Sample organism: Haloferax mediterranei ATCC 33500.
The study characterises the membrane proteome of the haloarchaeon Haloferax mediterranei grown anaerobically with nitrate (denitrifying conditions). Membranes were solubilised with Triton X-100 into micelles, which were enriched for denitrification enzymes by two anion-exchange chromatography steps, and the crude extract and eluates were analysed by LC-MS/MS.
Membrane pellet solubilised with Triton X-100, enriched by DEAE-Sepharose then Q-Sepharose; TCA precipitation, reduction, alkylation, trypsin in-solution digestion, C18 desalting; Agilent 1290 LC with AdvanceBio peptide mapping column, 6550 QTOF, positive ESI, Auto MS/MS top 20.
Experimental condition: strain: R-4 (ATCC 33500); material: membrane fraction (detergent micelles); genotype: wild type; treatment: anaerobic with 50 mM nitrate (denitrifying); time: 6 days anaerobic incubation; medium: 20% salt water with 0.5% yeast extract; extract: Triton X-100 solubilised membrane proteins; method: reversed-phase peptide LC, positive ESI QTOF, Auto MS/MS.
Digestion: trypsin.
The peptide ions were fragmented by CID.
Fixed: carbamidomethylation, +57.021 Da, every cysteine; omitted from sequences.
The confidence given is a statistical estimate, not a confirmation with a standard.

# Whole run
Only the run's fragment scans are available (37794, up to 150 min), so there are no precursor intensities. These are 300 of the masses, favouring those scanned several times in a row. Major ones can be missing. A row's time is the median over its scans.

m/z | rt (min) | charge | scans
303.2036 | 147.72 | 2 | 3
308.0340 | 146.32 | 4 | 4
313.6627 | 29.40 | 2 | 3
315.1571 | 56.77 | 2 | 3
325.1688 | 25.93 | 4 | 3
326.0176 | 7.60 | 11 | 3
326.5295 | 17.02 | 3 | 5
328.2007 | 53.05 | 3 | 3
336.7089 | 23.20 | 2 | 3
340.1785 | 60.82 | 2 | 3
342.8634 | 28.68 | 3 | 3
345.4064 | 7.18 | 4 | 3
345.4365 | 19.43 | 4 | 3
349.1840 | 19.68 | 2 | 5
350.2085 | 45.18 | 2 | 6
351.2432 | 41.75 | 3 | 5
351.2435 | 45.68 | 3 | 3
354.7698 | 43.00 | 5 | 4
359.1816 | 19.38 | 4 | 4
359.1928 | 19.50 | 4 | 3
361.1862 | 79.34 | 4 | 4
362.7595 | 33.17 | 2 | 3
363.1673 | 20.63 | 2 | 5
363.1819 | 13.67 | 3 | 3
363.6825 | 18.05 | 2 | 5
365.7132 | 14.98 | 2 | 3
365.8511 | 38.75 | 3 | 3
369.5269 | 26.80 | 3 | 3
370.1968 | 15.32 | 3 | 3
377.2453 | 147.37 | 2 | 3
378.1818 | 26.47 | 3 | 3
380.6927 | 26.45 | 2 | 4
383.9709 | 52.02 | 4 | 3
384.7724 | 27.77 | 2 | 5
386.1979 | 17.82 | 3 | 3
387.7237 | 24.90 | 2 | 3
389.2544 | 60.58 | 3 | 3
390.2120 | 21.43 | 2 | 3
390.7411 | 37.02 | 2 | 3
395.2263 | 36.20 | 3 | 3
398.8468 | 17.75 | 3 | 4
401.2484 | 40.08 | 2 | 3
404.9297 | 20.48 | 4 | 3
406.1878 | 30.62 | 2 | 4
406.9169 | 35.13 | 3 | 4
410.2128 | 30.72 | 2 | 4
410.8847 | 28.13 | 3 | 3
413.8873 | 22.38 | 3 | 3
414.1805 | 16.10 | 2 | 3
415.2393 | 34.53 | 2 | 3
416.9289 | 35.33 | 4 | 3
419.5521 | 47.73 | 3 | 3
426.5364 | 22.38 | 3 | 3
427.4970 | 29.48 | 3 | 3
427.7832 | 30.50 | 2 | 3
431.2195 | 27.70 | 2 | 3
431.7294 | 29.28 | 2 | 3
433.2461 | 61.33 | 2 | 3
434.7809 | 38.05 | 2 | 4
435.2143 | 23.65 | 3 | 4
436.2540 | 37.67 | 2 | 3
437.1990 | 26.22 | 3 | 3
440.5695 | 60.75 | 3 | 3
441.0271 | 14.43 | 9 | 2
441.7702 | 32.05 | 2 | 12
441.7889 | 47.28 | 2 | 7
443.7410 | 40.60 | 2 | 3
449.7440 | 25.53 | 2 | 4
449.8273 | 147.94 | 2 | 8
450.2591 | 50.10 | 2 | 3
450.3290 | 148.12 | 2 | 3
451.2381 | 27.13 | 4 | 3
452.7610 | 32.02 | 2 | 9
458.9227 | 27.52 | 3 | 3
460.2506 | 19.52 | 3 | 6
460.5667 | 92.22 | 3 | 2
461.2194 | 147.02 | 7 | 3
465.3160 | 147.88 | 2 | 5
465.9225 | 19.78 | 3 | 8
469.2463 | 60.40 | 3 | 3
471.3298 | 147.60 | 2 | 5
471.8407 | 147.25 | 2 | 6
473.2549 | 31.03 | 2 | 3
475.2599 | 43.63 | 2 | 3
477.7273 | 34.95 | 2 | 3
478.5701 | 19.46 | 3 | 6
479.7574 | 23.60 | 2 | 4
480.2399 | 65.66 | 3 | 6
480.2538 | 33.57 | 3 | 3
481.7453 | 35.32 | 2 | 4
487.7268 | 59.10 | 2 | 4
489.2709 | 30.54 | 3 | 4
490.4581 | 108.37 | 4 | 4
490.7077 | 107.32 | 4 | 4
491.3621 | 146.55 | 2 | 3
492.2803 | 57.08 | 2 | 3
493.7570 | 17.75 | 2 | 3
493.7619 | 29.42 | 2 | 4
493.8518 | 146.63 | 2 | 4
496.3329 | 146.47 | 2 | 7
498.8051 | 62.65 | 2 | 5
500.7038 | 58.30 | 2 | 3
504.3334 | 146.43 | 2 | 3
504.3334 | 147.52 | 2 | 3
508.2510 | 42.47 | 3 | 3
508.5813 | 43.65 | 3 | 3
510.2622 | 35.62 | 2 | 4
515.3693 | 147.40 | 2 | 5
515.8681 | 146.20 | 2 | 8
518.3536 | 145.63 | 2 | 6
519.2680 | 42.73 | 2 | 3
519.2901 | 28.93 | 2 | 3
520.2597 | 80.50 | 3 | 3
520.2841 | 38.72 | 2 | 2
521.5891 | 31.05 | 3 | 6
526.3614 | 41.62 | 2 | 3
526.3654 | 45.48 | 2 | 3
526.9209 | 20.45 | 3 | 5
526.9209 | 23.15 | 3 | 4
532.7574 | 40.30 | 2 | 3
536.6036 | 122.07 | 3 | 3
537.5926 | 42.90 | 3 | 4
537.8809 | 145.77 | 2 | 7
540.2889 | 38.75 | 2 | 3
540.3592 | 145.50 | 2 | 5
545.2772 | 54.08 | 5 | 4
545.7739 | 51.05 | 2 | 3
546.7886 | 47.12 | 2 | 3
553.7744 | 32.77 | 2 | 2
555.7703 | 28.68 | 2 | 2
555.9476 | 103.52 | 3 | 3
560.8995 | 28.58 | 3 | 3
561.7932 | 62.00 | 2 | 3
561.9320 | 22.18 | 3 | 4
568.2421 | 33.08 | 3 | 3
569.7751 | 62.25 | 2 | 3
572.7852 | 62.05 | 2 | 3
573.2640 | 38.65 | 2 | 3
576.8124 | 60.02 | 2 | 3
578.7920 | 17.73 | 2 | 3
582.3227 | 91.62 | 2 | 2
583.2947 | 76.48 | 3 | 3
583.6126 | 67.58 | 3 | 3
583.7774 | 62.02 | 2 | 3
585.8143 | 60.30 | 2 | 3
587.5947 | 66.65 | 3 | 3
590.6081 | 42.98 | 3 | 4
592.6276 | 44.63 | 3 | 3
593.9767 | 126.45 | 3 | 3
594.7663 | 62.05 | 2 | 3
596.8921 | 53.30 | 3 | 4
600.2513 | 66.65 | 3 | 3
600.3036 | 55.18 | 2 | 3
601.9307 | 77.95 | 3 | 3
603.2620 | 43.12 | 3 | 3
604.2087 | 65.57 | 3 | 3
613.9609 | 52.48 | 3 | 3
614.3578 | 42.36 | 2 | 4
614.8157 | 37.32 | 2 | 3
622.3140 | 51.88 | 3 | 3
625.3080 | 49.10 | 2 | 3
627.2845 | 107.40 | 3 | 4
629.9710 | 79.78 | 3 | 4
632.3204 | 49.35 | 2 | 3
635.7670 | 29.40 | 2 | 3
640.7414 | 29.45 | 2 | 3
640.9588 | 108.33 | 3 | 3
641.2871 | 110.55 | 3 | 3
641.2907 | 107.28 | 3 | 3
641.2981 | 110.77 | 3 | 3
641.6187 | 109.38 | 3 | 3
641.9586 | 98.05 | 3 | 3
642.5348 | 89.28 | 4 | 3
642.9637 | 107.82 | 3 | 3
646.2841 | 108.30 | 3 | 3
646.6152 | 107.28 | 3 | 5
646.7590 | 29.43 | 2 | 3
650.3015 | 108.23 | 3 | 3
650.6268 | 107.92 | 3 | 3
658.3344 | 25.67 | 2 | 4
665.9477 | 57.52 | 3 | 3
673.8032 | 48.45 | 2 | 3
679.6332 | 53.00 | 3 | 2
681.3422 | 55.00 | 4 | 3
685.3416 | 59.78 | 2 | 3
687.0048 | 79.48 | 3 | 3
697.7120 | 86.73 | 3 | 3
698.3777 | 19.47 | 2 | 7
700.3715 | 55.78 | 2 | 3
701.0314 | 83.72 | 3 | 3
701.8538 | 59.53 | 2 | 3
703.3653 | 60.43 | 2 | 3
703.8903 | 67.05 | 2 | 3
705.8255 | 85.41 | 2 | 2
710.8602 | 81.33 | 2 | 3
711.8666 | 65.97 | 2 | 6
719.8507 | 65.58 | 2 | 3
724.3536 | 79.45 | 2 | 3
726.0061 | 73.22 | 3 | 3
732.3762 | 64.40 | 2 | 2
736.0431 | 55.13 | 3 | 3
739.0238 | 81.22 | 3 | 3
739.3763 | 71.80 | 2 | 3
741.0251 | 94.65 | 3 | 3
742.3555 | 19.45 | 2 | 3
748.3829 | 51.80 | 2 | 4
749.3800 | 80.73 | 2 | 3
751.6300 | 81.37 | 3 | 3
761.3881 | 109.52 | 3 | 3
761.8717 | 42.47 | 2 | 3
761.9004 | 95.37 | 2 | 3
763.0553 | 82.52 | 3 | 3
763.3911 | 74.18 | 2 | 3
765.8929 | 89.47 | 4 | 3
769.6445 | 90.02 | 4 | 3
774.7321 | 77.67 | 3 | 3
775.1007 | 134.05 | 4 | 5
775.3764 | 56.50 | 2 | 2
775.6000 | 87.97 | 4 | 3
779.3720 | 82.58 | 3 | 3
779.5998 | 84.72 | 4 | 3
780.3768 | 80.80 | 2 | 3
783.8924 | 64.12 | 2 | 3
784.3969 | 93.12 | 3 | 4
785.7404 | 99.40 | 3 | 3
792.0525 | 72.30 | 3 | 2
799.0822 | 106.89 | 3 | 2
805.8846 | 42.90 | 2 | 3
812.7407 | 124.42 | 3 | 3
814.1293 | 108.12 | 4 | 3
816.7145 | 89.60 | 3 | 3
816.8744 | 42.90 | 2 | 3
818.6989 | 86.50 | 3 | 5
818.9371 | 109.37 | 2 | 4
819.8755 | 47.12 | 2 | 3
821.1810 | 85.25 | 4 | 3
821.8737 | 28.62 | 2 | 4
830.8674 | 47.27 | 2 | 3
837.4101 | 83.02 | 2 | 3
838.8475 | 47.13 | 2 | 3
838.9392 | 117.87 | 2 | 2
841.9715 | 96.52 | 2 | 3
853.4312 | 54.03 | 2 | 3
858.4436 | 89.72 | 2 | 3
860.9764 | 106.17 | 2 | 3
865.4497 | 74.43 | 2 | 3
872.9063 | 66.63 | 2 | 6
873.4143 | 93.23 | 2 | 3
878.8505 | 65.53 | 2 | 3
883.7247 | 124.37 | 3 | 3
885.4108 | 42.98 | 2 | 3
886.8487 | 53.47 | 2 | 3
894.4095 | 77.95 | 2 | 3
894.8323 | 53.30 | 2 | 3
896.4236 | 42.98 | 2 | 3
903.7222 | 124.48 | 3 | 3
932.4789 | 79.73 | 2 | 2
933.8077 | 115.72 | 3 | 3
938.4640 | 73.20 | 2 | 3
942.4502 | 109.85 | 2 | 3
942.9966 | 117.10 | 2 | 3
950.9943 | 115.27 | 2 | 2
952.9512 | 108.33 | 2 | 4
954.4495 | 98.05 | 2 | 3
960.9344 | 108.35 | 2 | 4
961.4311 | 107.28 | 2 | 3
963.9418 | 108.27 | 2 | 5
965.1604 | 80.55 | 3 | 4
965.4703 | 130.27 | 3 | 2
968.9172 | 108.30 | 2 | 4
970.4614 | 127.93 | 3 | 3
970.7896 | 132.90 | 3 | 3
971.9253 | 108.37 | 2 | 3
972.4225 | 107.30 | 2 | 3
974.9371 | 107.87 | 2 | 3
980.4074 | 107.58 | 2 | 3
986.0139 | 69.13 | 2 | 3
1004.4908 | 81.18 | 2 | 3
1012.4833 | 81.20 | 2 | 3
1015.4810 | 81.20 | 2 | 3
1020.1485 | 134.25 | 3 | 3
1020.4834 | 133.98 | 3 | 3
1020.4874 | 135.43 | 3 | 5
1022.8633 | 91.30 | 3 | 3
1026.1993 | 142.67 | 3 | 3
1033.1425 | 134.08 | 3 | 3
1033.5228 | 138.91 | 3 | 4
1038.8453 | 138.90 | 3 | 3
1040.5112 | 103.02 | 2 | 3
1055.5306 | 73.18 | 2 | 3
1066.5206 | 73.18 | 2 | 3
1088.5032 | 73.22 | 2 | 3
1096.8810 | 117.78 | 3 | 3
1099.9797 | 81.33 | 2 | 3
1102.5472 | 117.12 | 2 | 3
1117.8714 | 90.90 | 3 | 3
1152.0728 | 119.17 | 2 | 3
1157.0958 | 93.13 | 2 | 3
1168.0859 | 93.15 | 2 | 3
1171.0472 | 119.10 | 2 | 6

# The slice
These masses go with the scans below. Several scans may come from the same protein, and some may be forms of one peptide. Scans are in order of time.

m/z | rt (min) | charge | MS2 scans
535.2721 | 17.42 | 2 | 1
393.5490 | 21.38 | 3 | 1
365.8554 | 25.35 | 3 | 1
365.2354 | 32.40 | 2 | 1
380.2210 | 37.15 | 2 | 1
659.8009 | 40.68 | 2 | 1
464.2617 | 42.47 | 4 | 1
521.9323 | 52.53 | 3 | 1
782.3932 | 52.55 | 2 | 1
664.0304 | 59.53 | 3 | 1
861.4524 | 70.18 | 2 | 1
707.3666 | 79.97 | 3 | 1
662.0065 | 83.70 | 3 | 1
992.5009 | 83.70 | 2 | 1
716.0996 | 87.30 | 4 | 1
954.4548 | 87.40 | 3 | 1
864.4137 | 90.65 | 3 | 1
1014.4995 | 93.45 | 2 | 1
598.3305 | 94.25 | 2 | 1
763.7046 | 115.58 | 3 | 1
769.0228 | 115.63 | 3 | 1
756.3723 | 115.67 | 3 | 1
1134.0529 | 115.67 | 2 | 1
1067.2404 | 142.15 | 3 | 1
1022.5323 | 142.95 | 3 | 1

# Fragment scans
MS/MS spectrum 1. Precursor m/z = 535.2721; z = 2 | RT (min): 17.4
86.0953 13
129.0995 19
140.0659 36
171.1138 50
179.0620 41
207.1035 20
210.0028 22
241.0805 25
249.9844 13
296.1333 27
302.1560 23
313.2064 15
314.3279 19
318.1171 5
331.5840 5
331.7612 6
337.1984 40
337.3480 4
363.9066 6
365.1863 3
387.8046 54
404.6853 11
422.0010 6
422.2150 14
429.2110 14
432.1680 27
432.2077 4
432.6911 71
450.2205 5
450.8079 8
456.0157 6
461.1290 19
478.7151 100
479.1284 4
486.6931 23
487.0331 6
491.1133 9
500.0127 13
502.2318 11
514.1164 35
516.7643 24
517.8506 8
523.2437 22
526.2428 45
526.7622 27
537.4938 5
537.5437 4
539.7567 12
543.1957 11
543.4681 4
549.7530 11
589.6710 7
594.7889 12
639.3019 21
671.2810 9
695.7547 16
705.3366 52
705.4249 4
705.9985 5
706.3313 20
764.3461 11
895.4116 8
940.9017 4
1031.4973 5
Best hit: LGGHGENVMR
Certainty: 0.90
Source protein: Alpha/beta hydrolase (hydD, I3R523)
Fragment matches: imm(L/I) (86.0953), b2 (171.1138), b5 (422.2150), y9++ (478.7151), y6 (705.3366), b9 (895.4116)

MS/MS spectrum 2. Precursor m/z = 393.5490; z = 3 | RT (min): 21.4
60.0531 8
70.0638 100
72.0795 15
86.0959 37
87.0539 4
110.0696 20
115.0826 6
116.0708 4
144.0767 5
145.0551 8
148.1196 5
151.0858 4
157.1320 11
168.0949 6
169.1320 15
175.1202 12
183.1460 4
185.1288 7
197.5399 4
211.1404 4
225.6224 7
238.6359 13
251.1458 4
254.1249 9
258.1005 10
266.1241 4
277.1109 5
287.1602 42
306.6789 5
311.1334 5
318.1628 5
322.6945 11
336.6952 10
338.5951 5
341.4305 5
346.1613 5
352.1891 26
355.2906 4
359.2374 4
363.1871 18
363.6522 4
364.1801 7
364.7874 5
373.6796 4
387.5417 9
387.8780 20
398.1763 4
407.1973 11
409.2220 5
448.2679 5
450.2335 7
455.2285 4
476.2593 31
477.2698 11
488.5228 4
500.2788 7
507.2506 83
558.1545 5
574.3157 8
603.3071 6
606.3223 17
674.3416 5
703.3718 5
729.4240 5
Best hit: PQHLPVGSSTR
Certainty: 0.98
Source protein: Alpha/beta hydrolase (hydD, I3R523)
Fragment matches: imm(P) (70.0638), imm(V) (72.0795), imm(L/I) (86.0959), imm(H) (110.0696), y1 (175.1202), y4++ (225.6224), b4++ (238.6359), y5++ (254.1249), internal-QH (266.1241), b5++ (287.1602), b6++ (336.6952), y7++ (352.1891), precursor-H2O+++ (387.5417), precursor-NH3+++ (387.8780), a4 (448.2679), y4 (450.2335), b4 (476.2593), y9++ (477.2698), y5 (507.2506), y6 (606.3223), y7 (703.3718)

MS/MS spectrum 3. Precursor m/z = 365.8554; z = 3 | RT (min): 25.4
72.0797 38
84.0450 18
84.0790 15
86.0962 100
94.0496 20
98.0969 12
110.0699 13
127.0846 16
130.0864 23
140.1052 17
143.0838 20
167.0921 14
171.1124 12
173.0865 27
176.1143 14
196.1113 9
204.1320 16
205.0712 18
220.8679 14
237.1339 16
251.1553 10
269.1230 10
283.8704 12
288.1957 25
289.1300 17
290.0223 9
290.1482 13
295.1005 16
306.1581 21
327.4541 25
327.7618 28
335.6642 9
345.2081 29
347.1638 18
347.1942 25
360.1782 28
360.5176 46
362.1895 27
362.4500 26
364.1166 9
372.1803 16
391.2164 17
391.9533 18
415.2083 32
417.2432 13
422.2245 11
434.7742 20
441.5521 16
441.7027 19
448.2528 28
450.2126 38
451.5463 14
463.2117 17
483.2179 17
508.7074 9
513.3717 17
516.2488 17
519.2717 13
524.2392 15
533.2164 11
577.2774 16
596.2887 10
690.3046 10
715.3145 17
Best hit: [+26.0157]-LGGHGENVMR
Certainty: 0.55
Source protein: Alpha/beta hydrolase (hydD, I3R523), if the peptide is right
Fragment matches: imm(V) (72.0797), imm(E-H2O) (84.0450), imm(L/I) (86.0962), imm(H) (110.0699), b1 (140.1052), b4++ (196.1113), y2-NH3 (289.1300), y2 (306.1581), precursor-NH3+++ (360.1782), b4 (391.2164), y8-NH3++ (441.7027), y8++ (450.2126), y4 (519.2717), b6 (577.2774)

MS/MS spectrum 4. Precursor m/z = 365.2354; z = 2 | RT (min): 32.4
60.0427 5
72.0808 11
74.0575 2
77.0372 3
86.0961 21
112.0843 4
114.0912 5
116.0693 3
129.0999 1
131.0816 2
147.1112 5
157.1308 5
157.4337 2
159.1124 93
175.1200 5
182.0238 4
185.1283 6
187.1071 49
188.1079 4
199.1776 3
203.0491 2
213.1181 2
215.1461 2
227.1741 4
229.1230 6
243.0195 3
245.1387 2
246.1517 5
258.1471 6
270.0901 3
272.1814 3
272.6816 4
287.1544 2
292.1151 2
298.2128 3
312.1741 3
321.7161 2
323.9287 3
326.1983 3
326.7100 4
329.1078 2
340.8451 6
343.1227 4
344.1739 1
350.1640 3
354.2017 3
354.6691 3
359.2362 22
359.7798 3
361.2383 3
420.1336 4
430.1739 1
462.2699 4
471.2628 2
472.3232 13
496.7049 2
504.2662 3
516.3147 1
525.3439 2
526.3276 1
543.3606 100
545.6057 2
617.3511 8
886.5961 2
Best hit: SVAIIAR
Certainty: 0.95
Source protein: Glutamate dehydrogenase (gdhA1, I3R6K7)
Fragment matches: imm(V) (72.0808), imm(L/I) (86.0961), a2 (159.1124), y1 (175.1200), internal-AI (185.1283), b2 (187.1071), internal-II (227.1741), y2 (246.1517), b3 (258.1471), y5++ (272.1814), internal-AII (298.2128), y6++ (321.7161), y3 (359.2362), y4 (472.3232), y5-NH3 (526.3276), y5 (543.3606)

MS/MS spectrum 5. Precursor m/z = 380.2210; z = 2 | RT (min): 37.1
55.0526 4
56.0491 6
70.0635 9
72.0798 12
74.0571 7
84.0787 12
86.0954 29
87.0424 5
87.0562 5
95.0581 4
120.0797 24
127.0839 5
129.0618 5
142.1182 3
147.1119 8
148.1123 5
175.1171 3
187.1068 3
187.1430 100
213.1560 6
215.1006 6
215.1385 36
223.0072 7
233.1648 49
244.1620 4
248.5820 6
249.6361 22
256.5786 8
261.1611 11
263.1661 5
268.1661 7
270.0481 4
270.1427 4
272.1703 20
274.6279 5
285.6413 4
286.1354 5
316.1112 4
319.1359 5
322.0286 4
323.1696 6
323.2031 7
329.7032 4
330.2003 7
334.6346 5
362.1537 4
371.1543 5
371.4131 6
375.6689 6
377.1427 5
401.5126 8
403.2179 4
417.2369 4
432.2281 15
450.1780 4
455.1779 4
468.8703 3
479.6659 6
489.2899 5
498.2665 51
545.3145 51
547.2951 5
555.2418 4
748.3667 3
Best hit: TIIGPMK
Certainty: 0.75
Source protein: Glutamate dehydrogenase (gdhA1, I3R6K7), if the peptide is right
Fragment matches: imm(P) (70.0635), imm(L/I) (86.0954), y1 (147.1119), a2 (187.1430), b2 (215.1385), internal-IGP (268.1661), y6++ (329.7032), y4 (432.2281), y5 (545.3145)

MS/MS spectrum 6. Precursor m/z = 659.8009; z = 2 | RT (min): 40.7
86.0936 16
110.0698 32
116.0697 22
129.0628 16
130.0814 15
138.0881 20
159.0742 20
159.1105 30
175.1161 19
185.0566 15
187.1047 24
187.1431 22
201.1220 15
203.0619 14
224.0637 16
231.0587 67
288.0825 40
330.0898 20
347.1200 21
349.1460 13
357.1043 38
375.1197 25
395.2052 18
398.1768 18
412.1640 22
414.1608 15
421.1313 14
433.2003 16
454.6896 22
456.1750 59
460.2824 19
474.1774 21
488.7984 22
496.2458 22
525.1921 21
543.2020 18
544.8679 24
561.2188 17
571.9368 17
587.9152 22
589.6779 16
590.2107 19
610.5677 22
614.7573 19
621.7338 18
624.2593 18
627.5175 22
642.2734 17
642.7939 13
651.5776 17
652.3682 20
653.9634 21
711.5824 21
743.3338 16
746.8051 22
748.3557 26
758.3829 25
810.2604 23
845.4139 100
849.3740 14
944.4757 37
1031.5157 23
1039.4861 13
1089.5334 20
Best hit: DDGSVSVYTGYR
Certainty: 0.99
Source protein: Glutamate dehydrogenase (gdhA1, I3R6K7)
Fragment matches: y1 (175.1161), b2 (231.0587), b3 (288.0825), a4 (347.1200), b4-H2O (357.1043), b4 (375.1197), y3 (395.2052), b5-H2O (456.1750), b5 (474.1774), y4 (496.2458), b6-H2O (543.2020), b6 (561.2188), b7-H2O (642.2734), y6 (758.3829), y7 (845.4139), y8 (944.4757), y9 (1031.5157)

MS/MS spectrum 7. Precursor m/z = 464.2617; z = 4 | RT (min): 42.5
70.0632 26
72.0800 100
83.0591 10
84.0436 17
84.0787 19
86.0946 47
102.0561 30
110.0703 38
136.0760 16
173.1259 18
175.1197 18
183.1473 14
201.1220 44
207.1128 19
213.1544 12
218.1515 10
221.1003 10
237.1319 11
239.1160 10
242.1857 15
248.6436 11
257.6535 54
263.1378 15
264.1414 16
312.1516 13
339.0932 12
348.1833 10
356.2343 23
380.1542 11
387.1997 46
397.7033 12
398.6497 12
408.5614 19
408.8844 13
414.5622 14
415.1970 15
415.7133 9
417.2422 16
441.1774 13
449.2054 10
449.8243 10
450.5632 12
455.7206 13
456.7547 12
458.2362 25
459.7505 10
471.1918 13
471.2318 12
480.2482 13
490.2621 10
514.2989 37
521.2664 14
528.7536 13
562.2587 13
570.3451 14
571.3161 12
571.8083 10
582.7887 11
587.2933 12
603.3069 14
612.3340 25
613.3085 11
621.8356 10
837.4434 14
Best hit: LKHPEAVHEVTVPIER
Certainty: 0.90
Source protein: Glutamate dehydrogenase (gdhA1, I3R6K7)
Fragment matches: imm(P) (70.0632), imm(V) (72.0800), imm(E-H2O) (84.0436), imm(L/I) (86.0946), imm(E) (102.0561), imm(H) (110.0703), y1 (175.1197), b2 (242.1857), y4-H2O++ (248.6436), y4++ (257.6535), b11+++ (414.5622), y3 (417.2422), b8++ (456.7547), precursor-H2O++++ (459.7505), y4 (514.2989), b11-H2O++ (612.3340)

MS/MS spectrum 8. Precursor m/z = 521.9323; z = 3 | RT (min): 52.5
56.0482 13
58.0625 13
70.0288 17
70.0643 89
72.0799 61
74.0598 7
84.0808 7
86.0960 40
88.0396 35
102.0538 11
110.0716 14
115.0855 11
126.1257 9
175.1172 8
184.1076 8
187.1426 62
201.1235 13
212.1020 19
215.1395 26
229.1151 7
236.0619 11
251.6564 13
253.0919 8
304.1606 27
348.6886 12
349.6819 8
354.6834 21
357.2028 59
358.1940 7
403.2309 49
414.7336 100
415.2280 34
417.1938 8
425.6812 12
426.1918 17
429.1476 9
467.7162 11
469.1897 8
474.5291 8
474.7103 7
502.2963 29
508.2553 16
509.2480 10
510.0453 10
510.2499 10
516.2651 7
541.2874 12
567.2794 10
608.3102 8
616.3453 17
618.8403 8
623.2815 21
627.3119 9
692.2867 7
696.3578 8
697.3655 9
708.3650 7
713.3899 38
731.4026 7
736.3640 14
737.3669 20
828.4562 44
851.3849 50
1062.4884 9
Best hit: AADHLDIDPNVVER
Certainty: 0.99
Source protein: Glutamate dehydrogenase (gdhA1, I3R6K7)
Fragment matches: imm(P) (70.0643), imm(V) (72.0799), imm(L/I) (86.0960), imm(D) (88.0396), imm(E) (102.0538), imm(H) (110.0716), a2 (115.0855), y1 (175.1172), internal-PN-CO (184.1076), internal-PN (212.1020), y4++ (251.6564), internal-DH (253.0919), y2 (304.1606), y6-NH3++ (348.6886), y6++ (357.2028), y3 (403.2309), b8-H2O++ (417.1938), b8++ (426.1918), y4 (502.2963), b5 (508.2553), y5 (616.3453), b6 (623.2815), y6-NH3 (696.3578), a7 (708.3650), y6 (713.3899), b7 (736.3640), b8 (851.3849), b10 (1062.4884)

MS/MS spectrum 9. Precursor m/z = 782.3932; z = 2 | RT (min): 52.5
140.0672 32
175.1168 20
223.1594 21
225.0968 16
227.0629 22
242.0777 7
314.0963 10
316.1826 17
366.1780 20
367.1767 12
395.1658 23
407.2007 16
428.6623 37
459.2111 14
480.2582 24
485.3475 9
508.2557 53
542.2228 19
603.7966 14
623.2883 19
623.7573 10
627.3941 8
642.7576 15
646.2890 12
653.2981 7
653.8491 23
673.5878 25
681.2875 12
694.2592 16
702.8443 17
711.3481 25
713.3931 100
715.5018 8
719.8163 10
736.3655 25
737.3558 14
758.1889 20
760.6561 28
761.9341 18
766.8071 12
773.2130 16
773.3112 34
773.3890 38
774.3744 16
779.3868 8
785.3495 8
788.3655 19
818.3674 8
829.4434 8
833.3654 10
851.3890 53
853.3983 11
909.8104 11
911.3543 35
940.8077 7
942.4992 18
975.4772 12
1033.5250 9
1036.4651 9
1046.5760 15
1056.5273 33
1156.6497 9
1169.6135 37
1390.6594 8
The same neutral mass as scan 8, in a different charge state and at about the same time. Shared peaks include scan 8's b5, b6, b7, b8, y1 and y6.
Best hit: AADHLDIDPNVVER
Certainty: 0.99
Source protein: Glutamate dehydrogenase (gdhA1, I3R6K7)
Fragment matches: y1 (175.1168), internal-DHL (366.1780), b4 (395.1658), a5 (480.2582), b5 (508.2557), b6 (623.2883), y11++ (653.8491), y12-NH3++ (702.8443), y12++ (711.3481), y6 (713.3931), b7 (736.3655), precursor-H2O++ (773.3890), b8-H2O (833.3654), b8 (851.3890), y9 (1056.5273), y10 (1169.6135)

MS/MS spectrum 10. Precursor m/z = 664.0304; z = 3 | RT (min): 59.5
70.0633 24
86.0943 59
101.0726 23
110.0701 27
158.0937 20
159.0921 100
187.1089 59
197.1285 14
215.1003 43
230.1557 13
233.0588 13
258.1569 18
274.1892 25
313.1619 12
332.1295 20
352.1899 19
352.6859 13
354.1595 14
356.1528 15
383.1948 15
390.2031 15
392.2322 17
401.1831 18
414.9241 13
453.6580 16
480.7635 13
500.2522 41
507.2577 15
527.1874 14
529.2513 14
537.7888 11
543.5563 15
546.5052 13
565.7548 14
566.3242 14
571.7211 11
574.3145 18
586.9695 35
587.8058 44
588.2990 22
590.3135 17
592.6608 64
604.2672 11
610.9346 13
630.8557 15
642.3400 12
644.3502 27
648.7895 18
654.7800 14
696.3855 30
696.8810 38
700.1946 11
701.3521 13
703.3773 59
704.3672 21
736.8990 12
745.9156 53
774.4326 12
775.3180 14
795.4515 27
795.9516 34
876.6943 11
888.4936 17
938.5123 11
Compared with scan 2, this peptide measures about 811.44 Da heavier. Shared peaks include that scan's y5, y7 and y7++. Shifted by that mass, divided by the ion's charge: scan 2's b4++ to 644.3502 (b11++ here).
Best hit: DVWVVGRPQHLPVGSSTR
Certainty: 0.90
Source protein: Alpha/beta hydrolase (hydD, I3R523)
Fragment matches: imm(P) (70.0633), imm(L/I) (86.0943), imm(Q) (101.0726), imm(H) (110.0701), y1-NH3 (158.0937), imm(W) (159.0921), a2 (187.1089), internal-PV (197.1285), b2 (215.1003), y2-H2O (258.1569), y7++ (352.1899), b3 (401.1831), b4 (500.2522), y5 (507.2577), b10++ (587.8058), y6-H2O (588.2990), y16+++ (592.6608), b11++ (644.3502), y13++ (696.3855), y13++ 13C (696.8810), y7 (703.3773), y14-H2O++ (736.8990), y14++ (745.9156), y15++ (795.4515), y15++ 13C (795.9516), y16++ (888.4936)

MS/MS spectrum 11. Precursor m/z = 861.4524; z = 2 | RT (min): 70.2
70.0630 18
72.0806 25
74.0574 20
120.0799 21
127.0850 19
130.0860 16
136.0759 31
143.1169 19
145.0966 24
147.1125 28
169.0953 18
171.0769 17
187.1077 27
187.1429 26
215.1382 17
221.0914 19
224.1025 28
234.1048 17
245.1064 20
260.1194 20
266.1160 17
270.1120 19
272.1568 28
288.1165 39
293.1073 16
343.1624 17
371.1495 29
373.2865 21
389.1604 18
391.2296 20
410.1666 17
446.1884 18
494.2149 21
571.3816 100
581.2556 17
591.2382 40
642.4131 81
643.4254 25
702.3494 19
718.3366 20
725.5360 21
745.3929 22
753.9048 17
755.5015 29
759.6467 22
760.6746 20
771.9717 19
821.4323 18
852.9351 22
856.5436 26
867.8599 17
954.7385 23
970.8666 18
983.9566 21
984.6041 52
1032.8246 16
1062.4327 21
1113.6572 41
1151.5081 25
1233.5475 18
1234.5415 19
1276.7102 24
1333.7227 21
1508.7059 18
Best hit: ESATGYEQTLAPTLLK
Certainty: 0.99
Source protein: Alpha/beta hydrolase (hydD, I3R523)
Fragment matches: imm(P) (70.0630), y1-NH3 (130.0860), imm(Y) (136.0759), y1 (147.1125), internal-AP (169.0953), internal-TL-CO (187.1429), internal-TL (215.1382), internal-GY (221.0914), a3 (260.1194), b3-H2O (270.1120), b3 (288.1165), b4-H2O (371.1495), y3 (373.2865), b4 (389.1604), b5 (446.1884), y5 (571.3816), b6-H2O (591.2382), y6 (642.4131), y7 (755.5015), precursor-NH3++ (852.9351), y8 (856.5436), y9 (984.6041), y10 (1113.6572), b11 (1151.5081), y11 (1276.7102), y12 (1333.7227)

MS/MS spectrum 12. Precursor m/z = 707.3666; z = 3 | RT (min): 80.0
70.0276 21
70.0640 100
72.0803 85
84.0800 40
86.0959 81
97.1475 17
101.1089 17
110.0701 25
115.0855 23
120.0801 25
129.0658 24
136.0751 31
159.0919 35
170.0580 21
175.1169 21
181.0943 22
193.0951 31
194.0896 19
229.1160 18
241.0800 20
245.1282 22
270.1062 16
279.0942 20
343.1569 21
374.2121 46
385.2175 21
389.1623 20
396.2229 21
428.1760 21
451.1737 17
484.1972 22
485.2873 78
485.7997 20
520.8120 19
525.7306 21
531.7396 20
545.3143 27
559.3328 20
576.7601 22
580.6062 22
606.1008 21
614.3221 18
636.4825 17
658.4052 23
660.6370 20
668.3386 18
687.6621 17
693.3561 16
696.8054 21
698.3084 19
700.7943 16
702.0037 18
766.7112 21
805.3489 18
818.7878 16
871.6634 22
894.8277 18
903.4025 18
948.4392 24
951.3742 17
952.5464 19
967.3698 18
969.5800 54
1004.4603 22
Best hit: ESATGYEQTLAPTLLK[+43.0058]AAGR
Certainty: 0.40
Source protein: Alpha/beta hydrolase (hydD, I3R523), if the peptide is right
Fragment matches: imm(P) (70.0640), imm(L/I) (86.0959), imm(Y) (136.0751), y1 (175.1169), b3-H2O (270.1062), y4 (374.2121), b4 (389.1623), b5-H2O (428.1760), y9++ (485.2873), y10++ (520.8120), y5 (545.3143), y6 (658.4052), y9-NH3 (952.5464), y9 (969.5800)

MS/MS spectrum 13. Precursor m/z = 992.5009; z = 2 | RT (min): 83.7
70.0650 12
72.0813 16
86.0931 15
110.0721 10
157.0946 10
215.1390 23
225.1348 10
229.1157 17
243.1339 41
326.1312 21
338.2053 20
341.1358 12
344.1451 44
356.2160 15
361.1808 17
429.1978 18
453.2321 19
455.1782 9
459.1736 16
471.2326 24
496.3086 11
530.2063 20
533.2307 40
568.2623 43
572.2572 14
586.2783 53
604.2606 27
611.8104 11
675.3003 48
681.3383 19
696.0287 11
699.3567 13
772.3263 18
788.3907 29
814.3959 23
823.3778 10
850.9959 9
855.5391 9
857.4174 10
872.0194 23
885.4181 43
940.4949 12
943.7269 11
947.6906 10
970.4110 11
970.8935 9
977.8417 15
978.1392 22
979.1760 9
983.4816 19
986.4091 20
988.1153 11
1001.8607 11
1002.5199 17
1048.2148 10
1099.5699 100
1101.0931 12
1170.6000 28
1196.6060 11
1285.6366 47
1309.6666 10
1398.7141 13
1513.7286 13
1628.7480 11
Best hit: EILDDIDAPTIIAAGDADR
Certainty: 0.99
Source protein: Alpha/beta hydrolase (hydD, I3R523)
Fragment matches: imm(P) (70.0650), a2 (215.1390), internal-LD (229.1157), b2 (243.1339), b3-H2O (338.2053), internal-LDD (344.1451), b3 (356.2160), y3 (361.1808), b4-H2O (453.2321), internal-DDID (459.1736), internal-PTIIA (496.3086), y5 (533.2307), b5-H2O (568.2623), b5 (586.2783), y6 (604.2606), y7 (675.3003), b6-H2O (681.3383), b6 (699.3567), y8 (788.3907), b7 (814.3959), a8 (857.4174), b8 (885.4181), precursor-H2O++ (983.4816), y10 (1002.5199), y11 (1099.5699), y12 (1170.6000), b11 (1196.6060), y13 (1285.6366), b12 (1309.6666), y14 (1398.7141), y15 (1513.7286), y16 (1628.7480)

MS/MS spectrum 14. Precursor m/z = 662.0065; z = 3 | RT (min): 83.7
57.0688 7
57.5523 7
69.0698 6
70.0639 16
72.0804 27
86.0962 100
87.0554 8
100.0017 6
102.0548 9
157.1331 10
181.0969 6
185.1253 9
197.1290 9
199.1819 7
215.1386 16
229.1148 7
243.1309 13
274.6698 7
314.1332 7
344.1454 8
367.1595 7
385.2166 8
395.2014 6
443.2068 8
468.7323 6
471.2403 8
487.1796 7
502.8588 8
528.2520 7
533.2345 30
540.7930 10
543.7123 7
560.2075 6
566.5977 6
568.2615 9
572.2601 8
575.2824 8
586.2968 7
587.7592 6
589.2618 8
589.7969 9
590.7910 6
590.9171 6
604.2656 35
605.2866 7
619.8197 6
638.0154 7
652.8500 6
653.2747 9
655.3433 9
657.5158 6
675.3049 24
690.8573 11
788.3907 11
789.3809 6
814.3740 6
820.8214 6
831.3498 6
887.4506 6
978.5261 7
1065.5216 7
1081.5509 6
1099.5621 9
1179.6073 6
The same neutral mass as scan 13, at another charge and at about the same time. Shared peaks include that scan's b2, y5, y6, y7, y8 and y11.
Best hit: EILDDIDAPTIIAAGDADR
Certainty: 0.99
Source protein: Alpha/beta hydrolase (hydD, I3R523)
Fragment matches: imm(P) (70.0639), imm(L/I) (86.0962), a1 (102.0548), y3++ (181.0969), a2 (215.1386), b2 (243.1309), internal-LDD (344.1454), b4 (471.2403), y5 (533.2345), b5-H2O (568.2615), y6 (604.2656), y7 (675.3049), y14-H2O++ (690.8573), y8 (788.3907), b7 (814.3740), b10-H2O (1065.5216), y11-H2O (1081.5509), y11 (1099.5621)

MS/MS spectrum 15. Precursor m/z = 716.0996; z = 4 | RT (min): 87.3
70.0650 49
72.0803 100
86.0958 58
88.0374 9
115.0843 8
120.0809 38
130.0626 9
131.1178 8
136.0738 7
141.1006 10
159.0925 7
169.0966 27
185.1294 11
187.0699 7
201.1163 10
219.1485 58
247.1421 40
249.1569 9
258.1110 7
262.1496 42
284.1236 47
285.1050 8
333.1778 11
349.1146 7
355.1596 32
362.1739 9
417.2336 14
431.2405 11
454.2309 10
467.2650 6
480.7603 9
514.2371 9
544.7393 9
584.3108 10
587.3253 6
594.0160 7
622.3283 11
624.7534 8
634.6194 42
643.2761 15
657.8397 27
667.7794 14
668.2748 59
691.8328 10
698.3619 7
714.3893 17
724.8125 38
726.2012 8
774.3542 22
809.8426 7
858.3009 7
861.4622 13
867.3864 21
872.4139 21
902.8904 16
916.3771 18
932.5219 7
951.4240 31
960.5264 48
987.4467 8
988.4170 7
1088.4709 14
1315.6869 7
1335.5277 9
Best hit: FVDFRPVVPADAVISCTACLEHDSR
Certainty: 0.99
Source protein: Alpha/beta hydrolase (hydD, I3R523)
Fragment matches: imm(P) (70.0650), imm(V) (72.0803), imm(L/I) (86.0958), imm(F) (120.0809), internal-PA-CO (141.1006), internal-PA (169.0966), internal-AD (187.0699), a2 (219.1485), b2 (247.1421), y2 (262.1496), internal-PAD (284.1236), b5++ (333.1778), internal-SCT (349.1146), internal-PADA (355.1596), b3 (362.1739), b7++ (431.2405), internal-PADAV (454.2309), b8++ (480.7603), y4 (514.2371), y9++ (544.7393), b11++ (622.3283), y10++ (624.7534), y17+++ (634.6194), y5 (643.2761), b12++ (657.8397), y11++ (668.2748), b13-H2O++ (698.3619), y12++ (724.8125), y13++ (774.3542), b7 (861.4622), y15++ (867.3864), y23+++ (872.4139), y16++ (902.8904), y7 (916.3771), y17++ (951.4240), b8 (960.5264), y8 (987.4467), y9 (1088.4709), y11 (1335.5277)

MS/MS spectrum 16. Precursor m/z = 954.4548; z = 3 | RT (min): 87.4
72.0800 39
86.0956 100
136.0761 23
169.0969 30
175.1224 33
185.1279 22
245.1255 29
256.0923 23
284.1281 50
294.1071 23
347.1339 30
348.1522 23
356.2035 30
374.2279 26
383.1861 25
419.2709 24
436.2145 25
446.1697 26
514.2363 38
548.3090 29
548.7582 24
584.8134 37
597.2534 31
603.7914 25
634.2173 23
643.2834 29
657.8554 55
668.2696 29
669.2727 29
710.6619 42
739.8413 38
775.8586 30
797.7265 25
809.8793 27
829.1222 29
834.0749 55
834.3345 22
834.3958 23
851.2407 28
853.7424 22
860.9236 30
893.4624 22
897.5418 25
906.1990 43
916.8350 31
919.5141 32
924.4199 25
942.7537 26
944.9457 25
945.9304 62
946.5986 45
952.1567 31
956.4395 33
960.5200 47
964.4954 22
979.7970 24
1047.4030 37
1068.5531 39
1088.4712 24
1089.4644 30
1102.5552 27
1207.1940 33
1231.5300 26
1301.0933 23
The same neutral mass as scan 15, in a different charge state and at about the same time. Recurring here: scan 15's b8, b12++, y4, y5, y9 and y11++.
Best hit: FVDFRPVVPADAVISCTACLEHDSR
Certainty: 0.90
Source protein: Alpha/beta hydrolase (hydD, I3R523)
Fragment matches: imm(V) (72.0800), imm(L/I) (86.0956), y1 (175.1224), y2-NH3 (245.1255), y4 (514.2363), y5 (643.2834), b12++ (657.8554), y11++ (668.2696), y14++ (809.8793), y22+++ (834.0749), b8 (960.5200), b18-H2O++ (964.4954), y9 (1088.4712)

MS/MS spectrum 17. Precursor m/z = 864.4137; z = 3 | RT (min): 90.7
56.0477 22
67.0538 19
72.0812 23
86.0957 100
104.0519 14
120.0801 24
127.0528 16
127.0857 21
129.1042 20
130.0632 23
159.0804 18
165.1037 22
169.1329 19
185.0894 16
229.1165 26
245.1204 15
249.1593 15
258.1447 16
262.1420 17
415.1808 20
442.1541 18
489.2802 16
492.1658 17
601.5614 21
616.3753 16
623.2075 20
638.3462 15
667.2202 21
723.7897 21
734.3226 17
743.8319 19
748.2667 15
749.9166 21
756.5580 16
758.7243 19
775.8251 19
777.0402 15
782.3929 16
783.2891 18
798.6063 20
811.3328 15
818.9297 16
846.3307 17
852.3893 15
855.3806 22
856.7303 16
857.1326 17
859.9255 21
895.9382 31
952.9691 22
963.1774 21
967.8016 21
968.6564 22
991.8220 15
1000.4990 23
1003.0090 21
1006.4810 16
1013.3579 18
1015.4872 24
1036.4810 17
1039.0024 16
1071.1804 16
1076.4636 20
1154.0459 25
Best hit: DGIDDATLALFK[+43.0058]GESHDLATSESR
Certainty: 0.25
Source protein: Alpha/beta hydrolase (hydD, I3R523), if the peptide is right
Fragment matches: imm(L/I) (86.0957), imm(F) (120.0801), y2-NH3 (245.1204), a3 (258.1447), y16++ (895.9382), y18++ (1003.0090), y9 (1015.4872)

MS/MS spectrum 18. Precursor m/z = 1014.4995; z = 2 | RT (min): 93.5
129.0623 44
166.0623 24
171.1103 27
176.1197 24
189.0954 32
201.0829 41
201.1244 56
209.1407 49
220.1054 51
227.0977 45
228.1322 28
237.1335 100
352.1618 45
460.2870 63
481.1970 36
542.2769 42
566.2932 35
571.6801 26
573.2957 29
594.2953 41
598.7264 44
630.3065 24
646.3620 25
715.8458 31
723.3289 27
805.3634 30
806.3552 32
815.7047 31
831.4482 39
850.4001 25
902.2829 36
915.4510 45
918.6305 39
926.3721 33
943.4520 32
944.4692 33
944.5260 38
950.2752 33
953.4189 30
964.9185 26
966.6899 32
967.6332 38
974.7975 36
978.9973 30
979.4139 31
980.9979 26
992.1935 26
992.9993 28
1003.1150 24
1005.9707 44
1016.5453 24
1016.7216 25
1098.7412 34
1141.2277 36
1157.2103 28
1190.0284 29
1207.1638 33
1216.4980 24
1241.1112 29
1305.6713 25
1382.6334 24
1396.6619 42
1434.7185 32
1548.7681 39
Best hit: VHDELETEMLNAWSVVR
Certainty: 0.99
Source protein: Glutamate dehydrogenase (gdhA1, I3R6K7)
Fragment matches: a2 (209.1407), b2 (237.1335), b3 (352.1618), y4 (460.2870), b4 (481.1970), a5 (566.2932), b5 (594.2953), y5 (646.3620), b6 (723.3289), b7-H2O (806.3552), y7 (831.4482), y8 (944.5260), b8 (953.4189), precursor-NH3++ (1005.9707), y11 (1305.6713), b12 (1382.6334), y12 (1434.7185)

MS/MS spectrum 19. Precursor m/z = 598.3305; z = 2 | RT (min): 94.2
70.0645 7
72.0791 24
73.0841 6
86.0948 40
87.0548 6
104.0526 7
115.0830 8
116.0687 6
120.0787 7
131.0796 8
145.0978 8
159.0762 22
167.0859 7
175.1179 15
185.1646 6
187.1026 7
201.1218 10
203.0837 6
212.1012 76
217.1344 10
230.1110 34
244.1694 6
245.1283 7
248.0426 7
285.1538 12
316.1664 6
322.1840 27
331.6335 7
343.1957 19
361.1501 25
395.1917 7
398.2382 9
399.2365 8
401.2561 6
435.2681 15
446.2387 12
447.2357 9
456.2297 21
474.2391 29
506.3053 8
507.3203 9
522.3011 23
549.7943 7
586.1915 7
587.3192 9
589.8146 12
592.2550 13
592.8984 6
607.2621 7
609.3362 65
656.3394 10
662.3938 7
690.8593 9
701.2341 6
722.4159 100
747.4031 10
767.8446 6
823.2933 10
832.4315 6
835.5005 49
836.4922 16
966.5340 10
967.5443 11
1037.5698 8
Best hit: GTAMILSSLFR
Certainty: 0.99
Source protein: Alpha/beta hydrolase (hydD, I3R523)
Fragment matches: imm(L/I) (86.0948), imm(M) (104.0526), imm(F) (120.0787), a2 (131.0796), b2 (159.0762), y1 (175.1179), internal-LS (201.1218), internal-AM (203.0837), b3-H2O (212.1012), internal-MI-CO (217.1344), b3 (230.1110), internal-MI (245.1283), internal-AMI (316.1664), y2 (322.1840), b4 (361.1501), y3 (435.2681), a5 (446.2387), b5-H2O (456.2297), b5 (474.2391), y4 (522.3011), b6 (587.3192), precursor-NH3++ (589.8146), y5 (609.3362), b7-H2O (656.3394), y6 (722.4159), y7 (835.5005), y8 (966.5340), y8 13C (967.5443), y9 (1037.5698)

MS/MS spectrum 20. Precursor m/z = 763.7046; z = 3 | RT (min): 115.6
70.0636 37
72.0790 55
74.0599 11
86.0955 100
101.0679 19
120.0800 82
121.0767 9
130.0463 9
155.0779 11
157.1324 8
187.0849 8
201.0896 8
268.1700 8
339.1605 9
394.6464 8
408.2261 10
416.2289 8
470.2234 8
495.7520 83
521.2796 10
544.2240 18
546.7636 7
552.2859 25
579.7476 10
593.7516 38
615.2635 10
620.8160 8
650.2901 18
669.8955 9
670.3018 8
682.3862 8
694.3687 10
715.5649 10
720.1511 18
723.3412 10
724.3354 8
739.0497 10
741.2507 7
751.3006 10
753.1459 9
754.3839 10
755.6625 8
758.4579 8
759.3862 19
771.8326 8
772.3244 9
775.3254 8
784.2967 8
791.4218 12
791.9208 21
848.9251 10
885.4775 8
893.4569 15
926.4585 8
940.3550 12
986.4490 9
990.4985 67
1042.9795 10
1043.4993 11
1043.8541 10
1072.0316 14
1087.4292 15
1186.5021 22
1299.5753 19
Best hit: FGDSDADPLFVLPGLSDAFQR + a sodium ion in place of a proton (+21.982 Da) (site open)
Certainty: 0.40
Source protein: Alpha/beta hydrolase (hydD, I3R523), if the peptide is right
Fragment matches: imm(P) (70.0636), imm(V) (72.0790), imm(L/I) (86.0955), imm(F) (120.0800), b2-H2O (187.0849), internal-PGLSD (470.2234), y9++ (495.7520), y4 (521.2796), y10++ (552.2859), y6 (723.3412), y15++ (848.9251), y8 (893.4569), b9 (940.3550), y9 (990.4985), y19++ (1042.9795), b10 (1087.4292), b11 (1186.5021), b12 (1299.5753)

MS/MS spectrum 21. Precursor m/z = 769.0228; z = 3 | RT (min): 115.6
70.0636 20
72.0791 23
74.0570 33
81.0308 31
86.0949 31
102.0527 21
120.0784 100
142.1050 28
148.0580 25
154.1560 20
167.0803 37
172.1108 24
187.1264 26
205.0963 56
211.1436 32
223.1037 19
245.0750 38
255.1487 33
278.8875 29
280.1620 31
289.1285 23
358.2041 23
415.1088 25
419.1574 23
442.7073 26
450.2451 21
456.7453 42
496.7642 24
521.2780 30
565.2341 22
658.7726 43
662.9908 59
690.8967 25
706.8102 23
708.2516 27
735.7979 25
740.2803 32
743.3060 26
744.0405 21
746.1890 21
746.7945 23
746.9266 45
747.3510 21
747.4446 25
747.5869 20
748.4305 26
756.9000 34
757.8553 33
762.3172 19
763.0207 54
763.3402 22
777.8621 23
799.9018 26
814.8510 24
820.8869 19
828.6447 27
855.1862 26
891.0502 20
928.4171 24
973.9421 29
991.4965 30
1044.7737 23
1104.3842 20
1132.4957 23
Best hit: none found

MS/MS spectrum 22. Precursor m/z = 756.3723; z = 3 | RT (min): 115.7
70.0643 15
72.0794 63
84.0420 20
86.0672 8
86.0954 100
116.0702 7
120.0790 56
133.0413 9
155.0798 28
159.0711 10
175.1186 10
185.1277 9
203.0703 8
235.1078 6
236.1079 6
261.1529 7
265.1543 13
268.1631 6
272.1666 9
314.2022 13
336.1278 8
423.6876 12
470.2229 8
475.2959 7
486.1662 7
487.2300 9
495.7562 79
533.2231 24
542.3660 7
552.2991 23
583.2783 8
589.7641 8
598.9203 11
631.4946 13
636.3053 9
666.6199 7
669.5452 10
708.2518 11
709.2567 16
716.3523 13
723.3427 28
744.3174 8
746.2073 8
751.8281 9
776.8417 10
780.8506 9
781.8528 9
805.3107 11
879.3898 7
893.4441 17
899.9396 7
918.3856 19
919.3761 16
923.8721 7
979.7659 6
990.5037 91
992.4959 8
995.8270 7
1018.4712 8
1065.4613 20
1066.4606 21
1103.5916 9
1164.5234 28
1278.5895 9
Best hit: FGDSDADPLFVLPGLSDAFQR
Certainty: 0.99
Source protein: Alpha/beta hydrolase (hydD, I3R523)
Fragment matches: imm(P) (70.0643), imm(V) (72.0794), imm(L/I) (86.0954), imm(F) (120.0790), y1 (175.1186), internal-PGLSD (470.2229), y9++ (495.7562), y10++ (552.2991), y5 (636.3053), b7 (708.2518), y6 (723.3427), b8 (805.3107), y8 (893.4441), b9 (918.3856), y9 (990.5037), b10 (1065.4613), b10 13C (1066.4606), y10 (1103.5916), b11 (1164.5234)

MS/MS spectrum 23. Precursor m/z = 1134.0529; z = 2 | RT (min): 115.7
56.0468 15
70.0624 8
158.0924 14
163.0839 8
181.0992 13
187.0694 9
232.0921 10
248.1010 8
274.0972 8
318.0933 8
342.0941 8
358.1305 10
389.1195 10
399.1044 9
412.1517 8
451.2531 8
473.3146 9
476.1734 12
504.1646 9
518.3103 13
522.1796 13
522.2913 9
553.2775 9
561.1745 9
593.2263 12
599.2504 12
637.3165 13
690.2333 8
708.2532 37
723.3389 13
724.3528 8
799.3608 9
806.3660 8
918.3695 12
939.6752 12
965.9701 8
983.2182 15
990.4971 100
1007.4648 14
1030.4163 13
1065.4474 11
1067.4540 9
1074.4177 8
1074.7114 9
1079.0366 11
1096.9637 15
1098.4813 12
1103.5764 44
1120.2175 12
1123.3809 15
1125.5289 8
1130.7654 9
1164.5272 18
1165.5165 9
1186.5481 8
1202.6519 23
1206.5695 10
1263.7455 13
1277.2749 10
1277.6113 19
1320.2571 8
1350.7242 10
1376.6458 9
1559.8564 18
Same neutral mass as scan 22, at another charge and at about the same time. Shared peaks include scan 22's b7, b9, b10, b11, y6, y9 and y10.
Best hit: FGDSDADPLFVLPGLSDAFQR
Certainty: 0.90
Source protein: Alpha/beta hydrolase (hydD, I3R523)
Fragment matches: imm(P) (70.0624), y1-NH3 (158.0924), internal-DA (187.0694), internal-DSD (318.0933), internal-LFVL (473.3146), b5-H2O (504.1646), b5 (522.1796), b6 (593.2263), b7-H2O (690.2333), b7 (708.2532), y6 (723.3389), b9 (918.3695), y18-NH3++ (965.9701), y9 (990.4971), b10 (1065.4474), y10 (1103.5764), precursor-NH3++ (1125.5289), b11 (1164.5272), y11 (1202.6519), b12 (1277.6113), y14 (1559.8564)

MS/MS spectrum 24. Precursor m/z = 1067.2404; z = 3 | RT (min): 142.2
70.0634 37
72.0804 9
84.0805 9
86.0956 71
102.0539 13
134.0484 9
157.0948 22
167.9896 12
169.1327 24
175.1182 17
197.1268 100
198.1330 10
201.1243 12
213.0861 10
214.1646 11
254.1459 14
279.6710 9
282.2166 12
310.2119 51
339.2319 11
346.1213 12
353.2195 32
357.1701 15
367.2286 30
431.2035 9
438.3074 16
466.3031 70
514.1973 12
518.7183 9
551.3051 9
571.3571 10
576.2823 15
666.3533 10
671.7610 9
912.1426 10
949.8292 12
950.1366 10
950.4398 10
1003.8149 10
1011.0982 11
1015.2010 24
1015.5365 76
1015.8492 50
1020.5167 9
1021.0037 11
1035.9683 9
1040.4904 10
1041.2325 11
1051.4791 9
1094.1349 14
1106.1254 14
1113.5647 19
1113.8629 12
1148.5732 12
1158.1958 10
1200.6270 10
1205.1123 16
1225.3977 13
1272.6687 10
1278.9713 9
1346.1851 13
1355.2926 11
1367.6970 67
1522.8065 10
Best hit: GVPVIPDILANAGGVTVSYFEWLQDINRR
Certainty: 0.90
Source protein: Glutamate dehydrogenase (gdhA1, I3R6K7)
Fragment matches: imm(P) (70.0634), imm(V) (72.0804), imm(L/I) (86.0956), imm(E) (102.0539), b2 (157.0948), y1 (175.1182), b3 (254.1459), internal-PVI (310.2119), b4 (353.2195), a5 (438.3074), b5 (466.3031), internal-FEWL (576.2823), y27+++ (1015.2010), y27+++ 13C (1015.5365), y17++ (1020.5167), y20++ (1148.5732), y21++ (1205.1123), y24++ (1367.6970)

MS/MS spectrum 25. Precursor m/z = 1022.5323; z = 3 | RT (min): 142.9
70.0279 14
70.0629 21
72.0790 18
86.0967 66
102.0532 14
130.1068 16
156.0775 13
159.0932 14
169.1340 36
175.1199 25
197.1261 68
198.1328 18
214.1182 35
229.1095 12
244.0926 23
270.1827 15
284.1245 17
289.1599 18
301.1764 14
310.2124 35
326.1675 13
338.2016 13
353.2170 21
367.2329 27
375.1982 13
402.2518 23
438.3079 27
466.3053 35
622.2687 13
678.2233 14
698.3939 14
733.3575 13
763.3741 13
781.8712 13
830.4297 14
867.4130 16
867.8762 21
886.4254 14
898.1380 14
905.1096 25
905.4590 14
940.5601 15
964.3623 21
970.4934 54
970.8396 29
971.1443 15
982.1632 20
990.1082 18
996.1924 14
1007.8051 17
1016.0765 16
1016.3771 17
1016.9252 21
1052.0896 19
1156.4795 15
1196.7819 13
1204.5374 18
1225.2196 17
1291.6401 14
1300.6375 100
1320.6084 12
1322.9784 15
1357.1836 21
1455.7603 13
Best hit: none found

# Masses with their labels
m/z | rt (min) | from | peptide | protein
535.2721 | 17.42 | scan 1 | LGGHGENVMR | hydD
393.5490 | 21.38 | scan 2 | PQHLPVGSSTR | hydD
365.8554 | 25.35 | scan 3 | [+26.0157]-LGGHGENVMR (uncertain) | hydD, if the peptide is right
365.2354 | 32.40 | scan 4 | SVAIIAR | gdhA1
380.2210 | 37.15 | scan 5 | TIIGPMK (uncertain) | gdhA1, if the peptide is right
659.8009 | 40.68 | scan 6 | DDGSVSVYTGYR | gdhA1
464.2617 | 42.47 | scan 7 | LKHPEAVHEVTVPIER | gdhA1
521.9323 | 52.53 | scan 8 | AADHLDIDPNVVER | gdhA1
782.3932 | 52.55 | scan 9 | AADHLDIDPNVVER | gdhA1
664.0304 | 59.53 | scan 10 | DVWVVGRPQHLPVGSSTR | hydD
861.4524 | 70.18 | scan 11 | ESATGYEQTLAPTLLK | hydD
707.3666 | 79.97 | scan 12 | ESATGYEQTLAPTLLK[+43.0058]AAGR (only a guess) | hydD, if the peptide is right
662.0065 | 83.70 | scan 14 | EILDDIDAPTIIAAGDADR | hydD
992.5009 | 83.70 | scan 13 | EILDDIDAPTIIAAGDADR | hydD
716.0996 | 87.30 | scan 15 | FVDFRPVVPADAVISCTACLEHDSR | hydD
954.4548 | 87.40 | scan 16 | FVDFRPVVPADAVISCTACLEHDSR | hydD
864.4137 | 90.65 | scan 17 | DGIDDATLALFK[+43.0058]GESHDLATSESR (only a guess) | hydD, if the peptide is right
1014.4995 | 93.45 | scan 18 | VHDELETEMLNAWSVVR | gdhA1
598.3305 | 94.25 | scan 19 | GTAMILSSLFR | hydD
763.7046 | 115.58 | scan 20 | FGDSDADPLFVLPGLSDAFQR, carrying a sodium ion in place of a proton (+21.982 Da) at an undetermined site (only a guess) | hydD, if the peptide is right
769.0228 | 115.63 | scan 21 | unknown | -
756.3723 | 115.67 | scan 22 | FGDSDADPLFVLPGLSDAFQR | hydD
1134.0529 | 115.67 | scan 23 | FGDSDADPLFVLPGLSDAFQR | hydD
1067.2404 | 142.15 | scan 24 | GVPVIPDILANAGGVTVSYFEWLQDINRR | gdhA1
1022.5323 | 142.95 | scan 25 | unknown | -

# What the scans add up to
- Scans 1, 2, 10, 11, 13, 14, 15, 16, 19, 22 and 23: 8 peptides of Alpha/beta hydrolase (hydD, I3R523). These scans cover residues 17-37, 43-53, 59-76, 129-138, 159-174 and 179-222 of its 277 residues. Scans 3, 12, 17 and 20 may belong here too.
- Scans 4, 6, 7, 8, 9, 18 and 24: 6 peptides of Glutamate dehydrogenase (gdhA1, I3R6K7). These scans cover residues 41-82, 216-222, 355-383 and 390-406 of its 439 residues. Scan 5 may belong here too.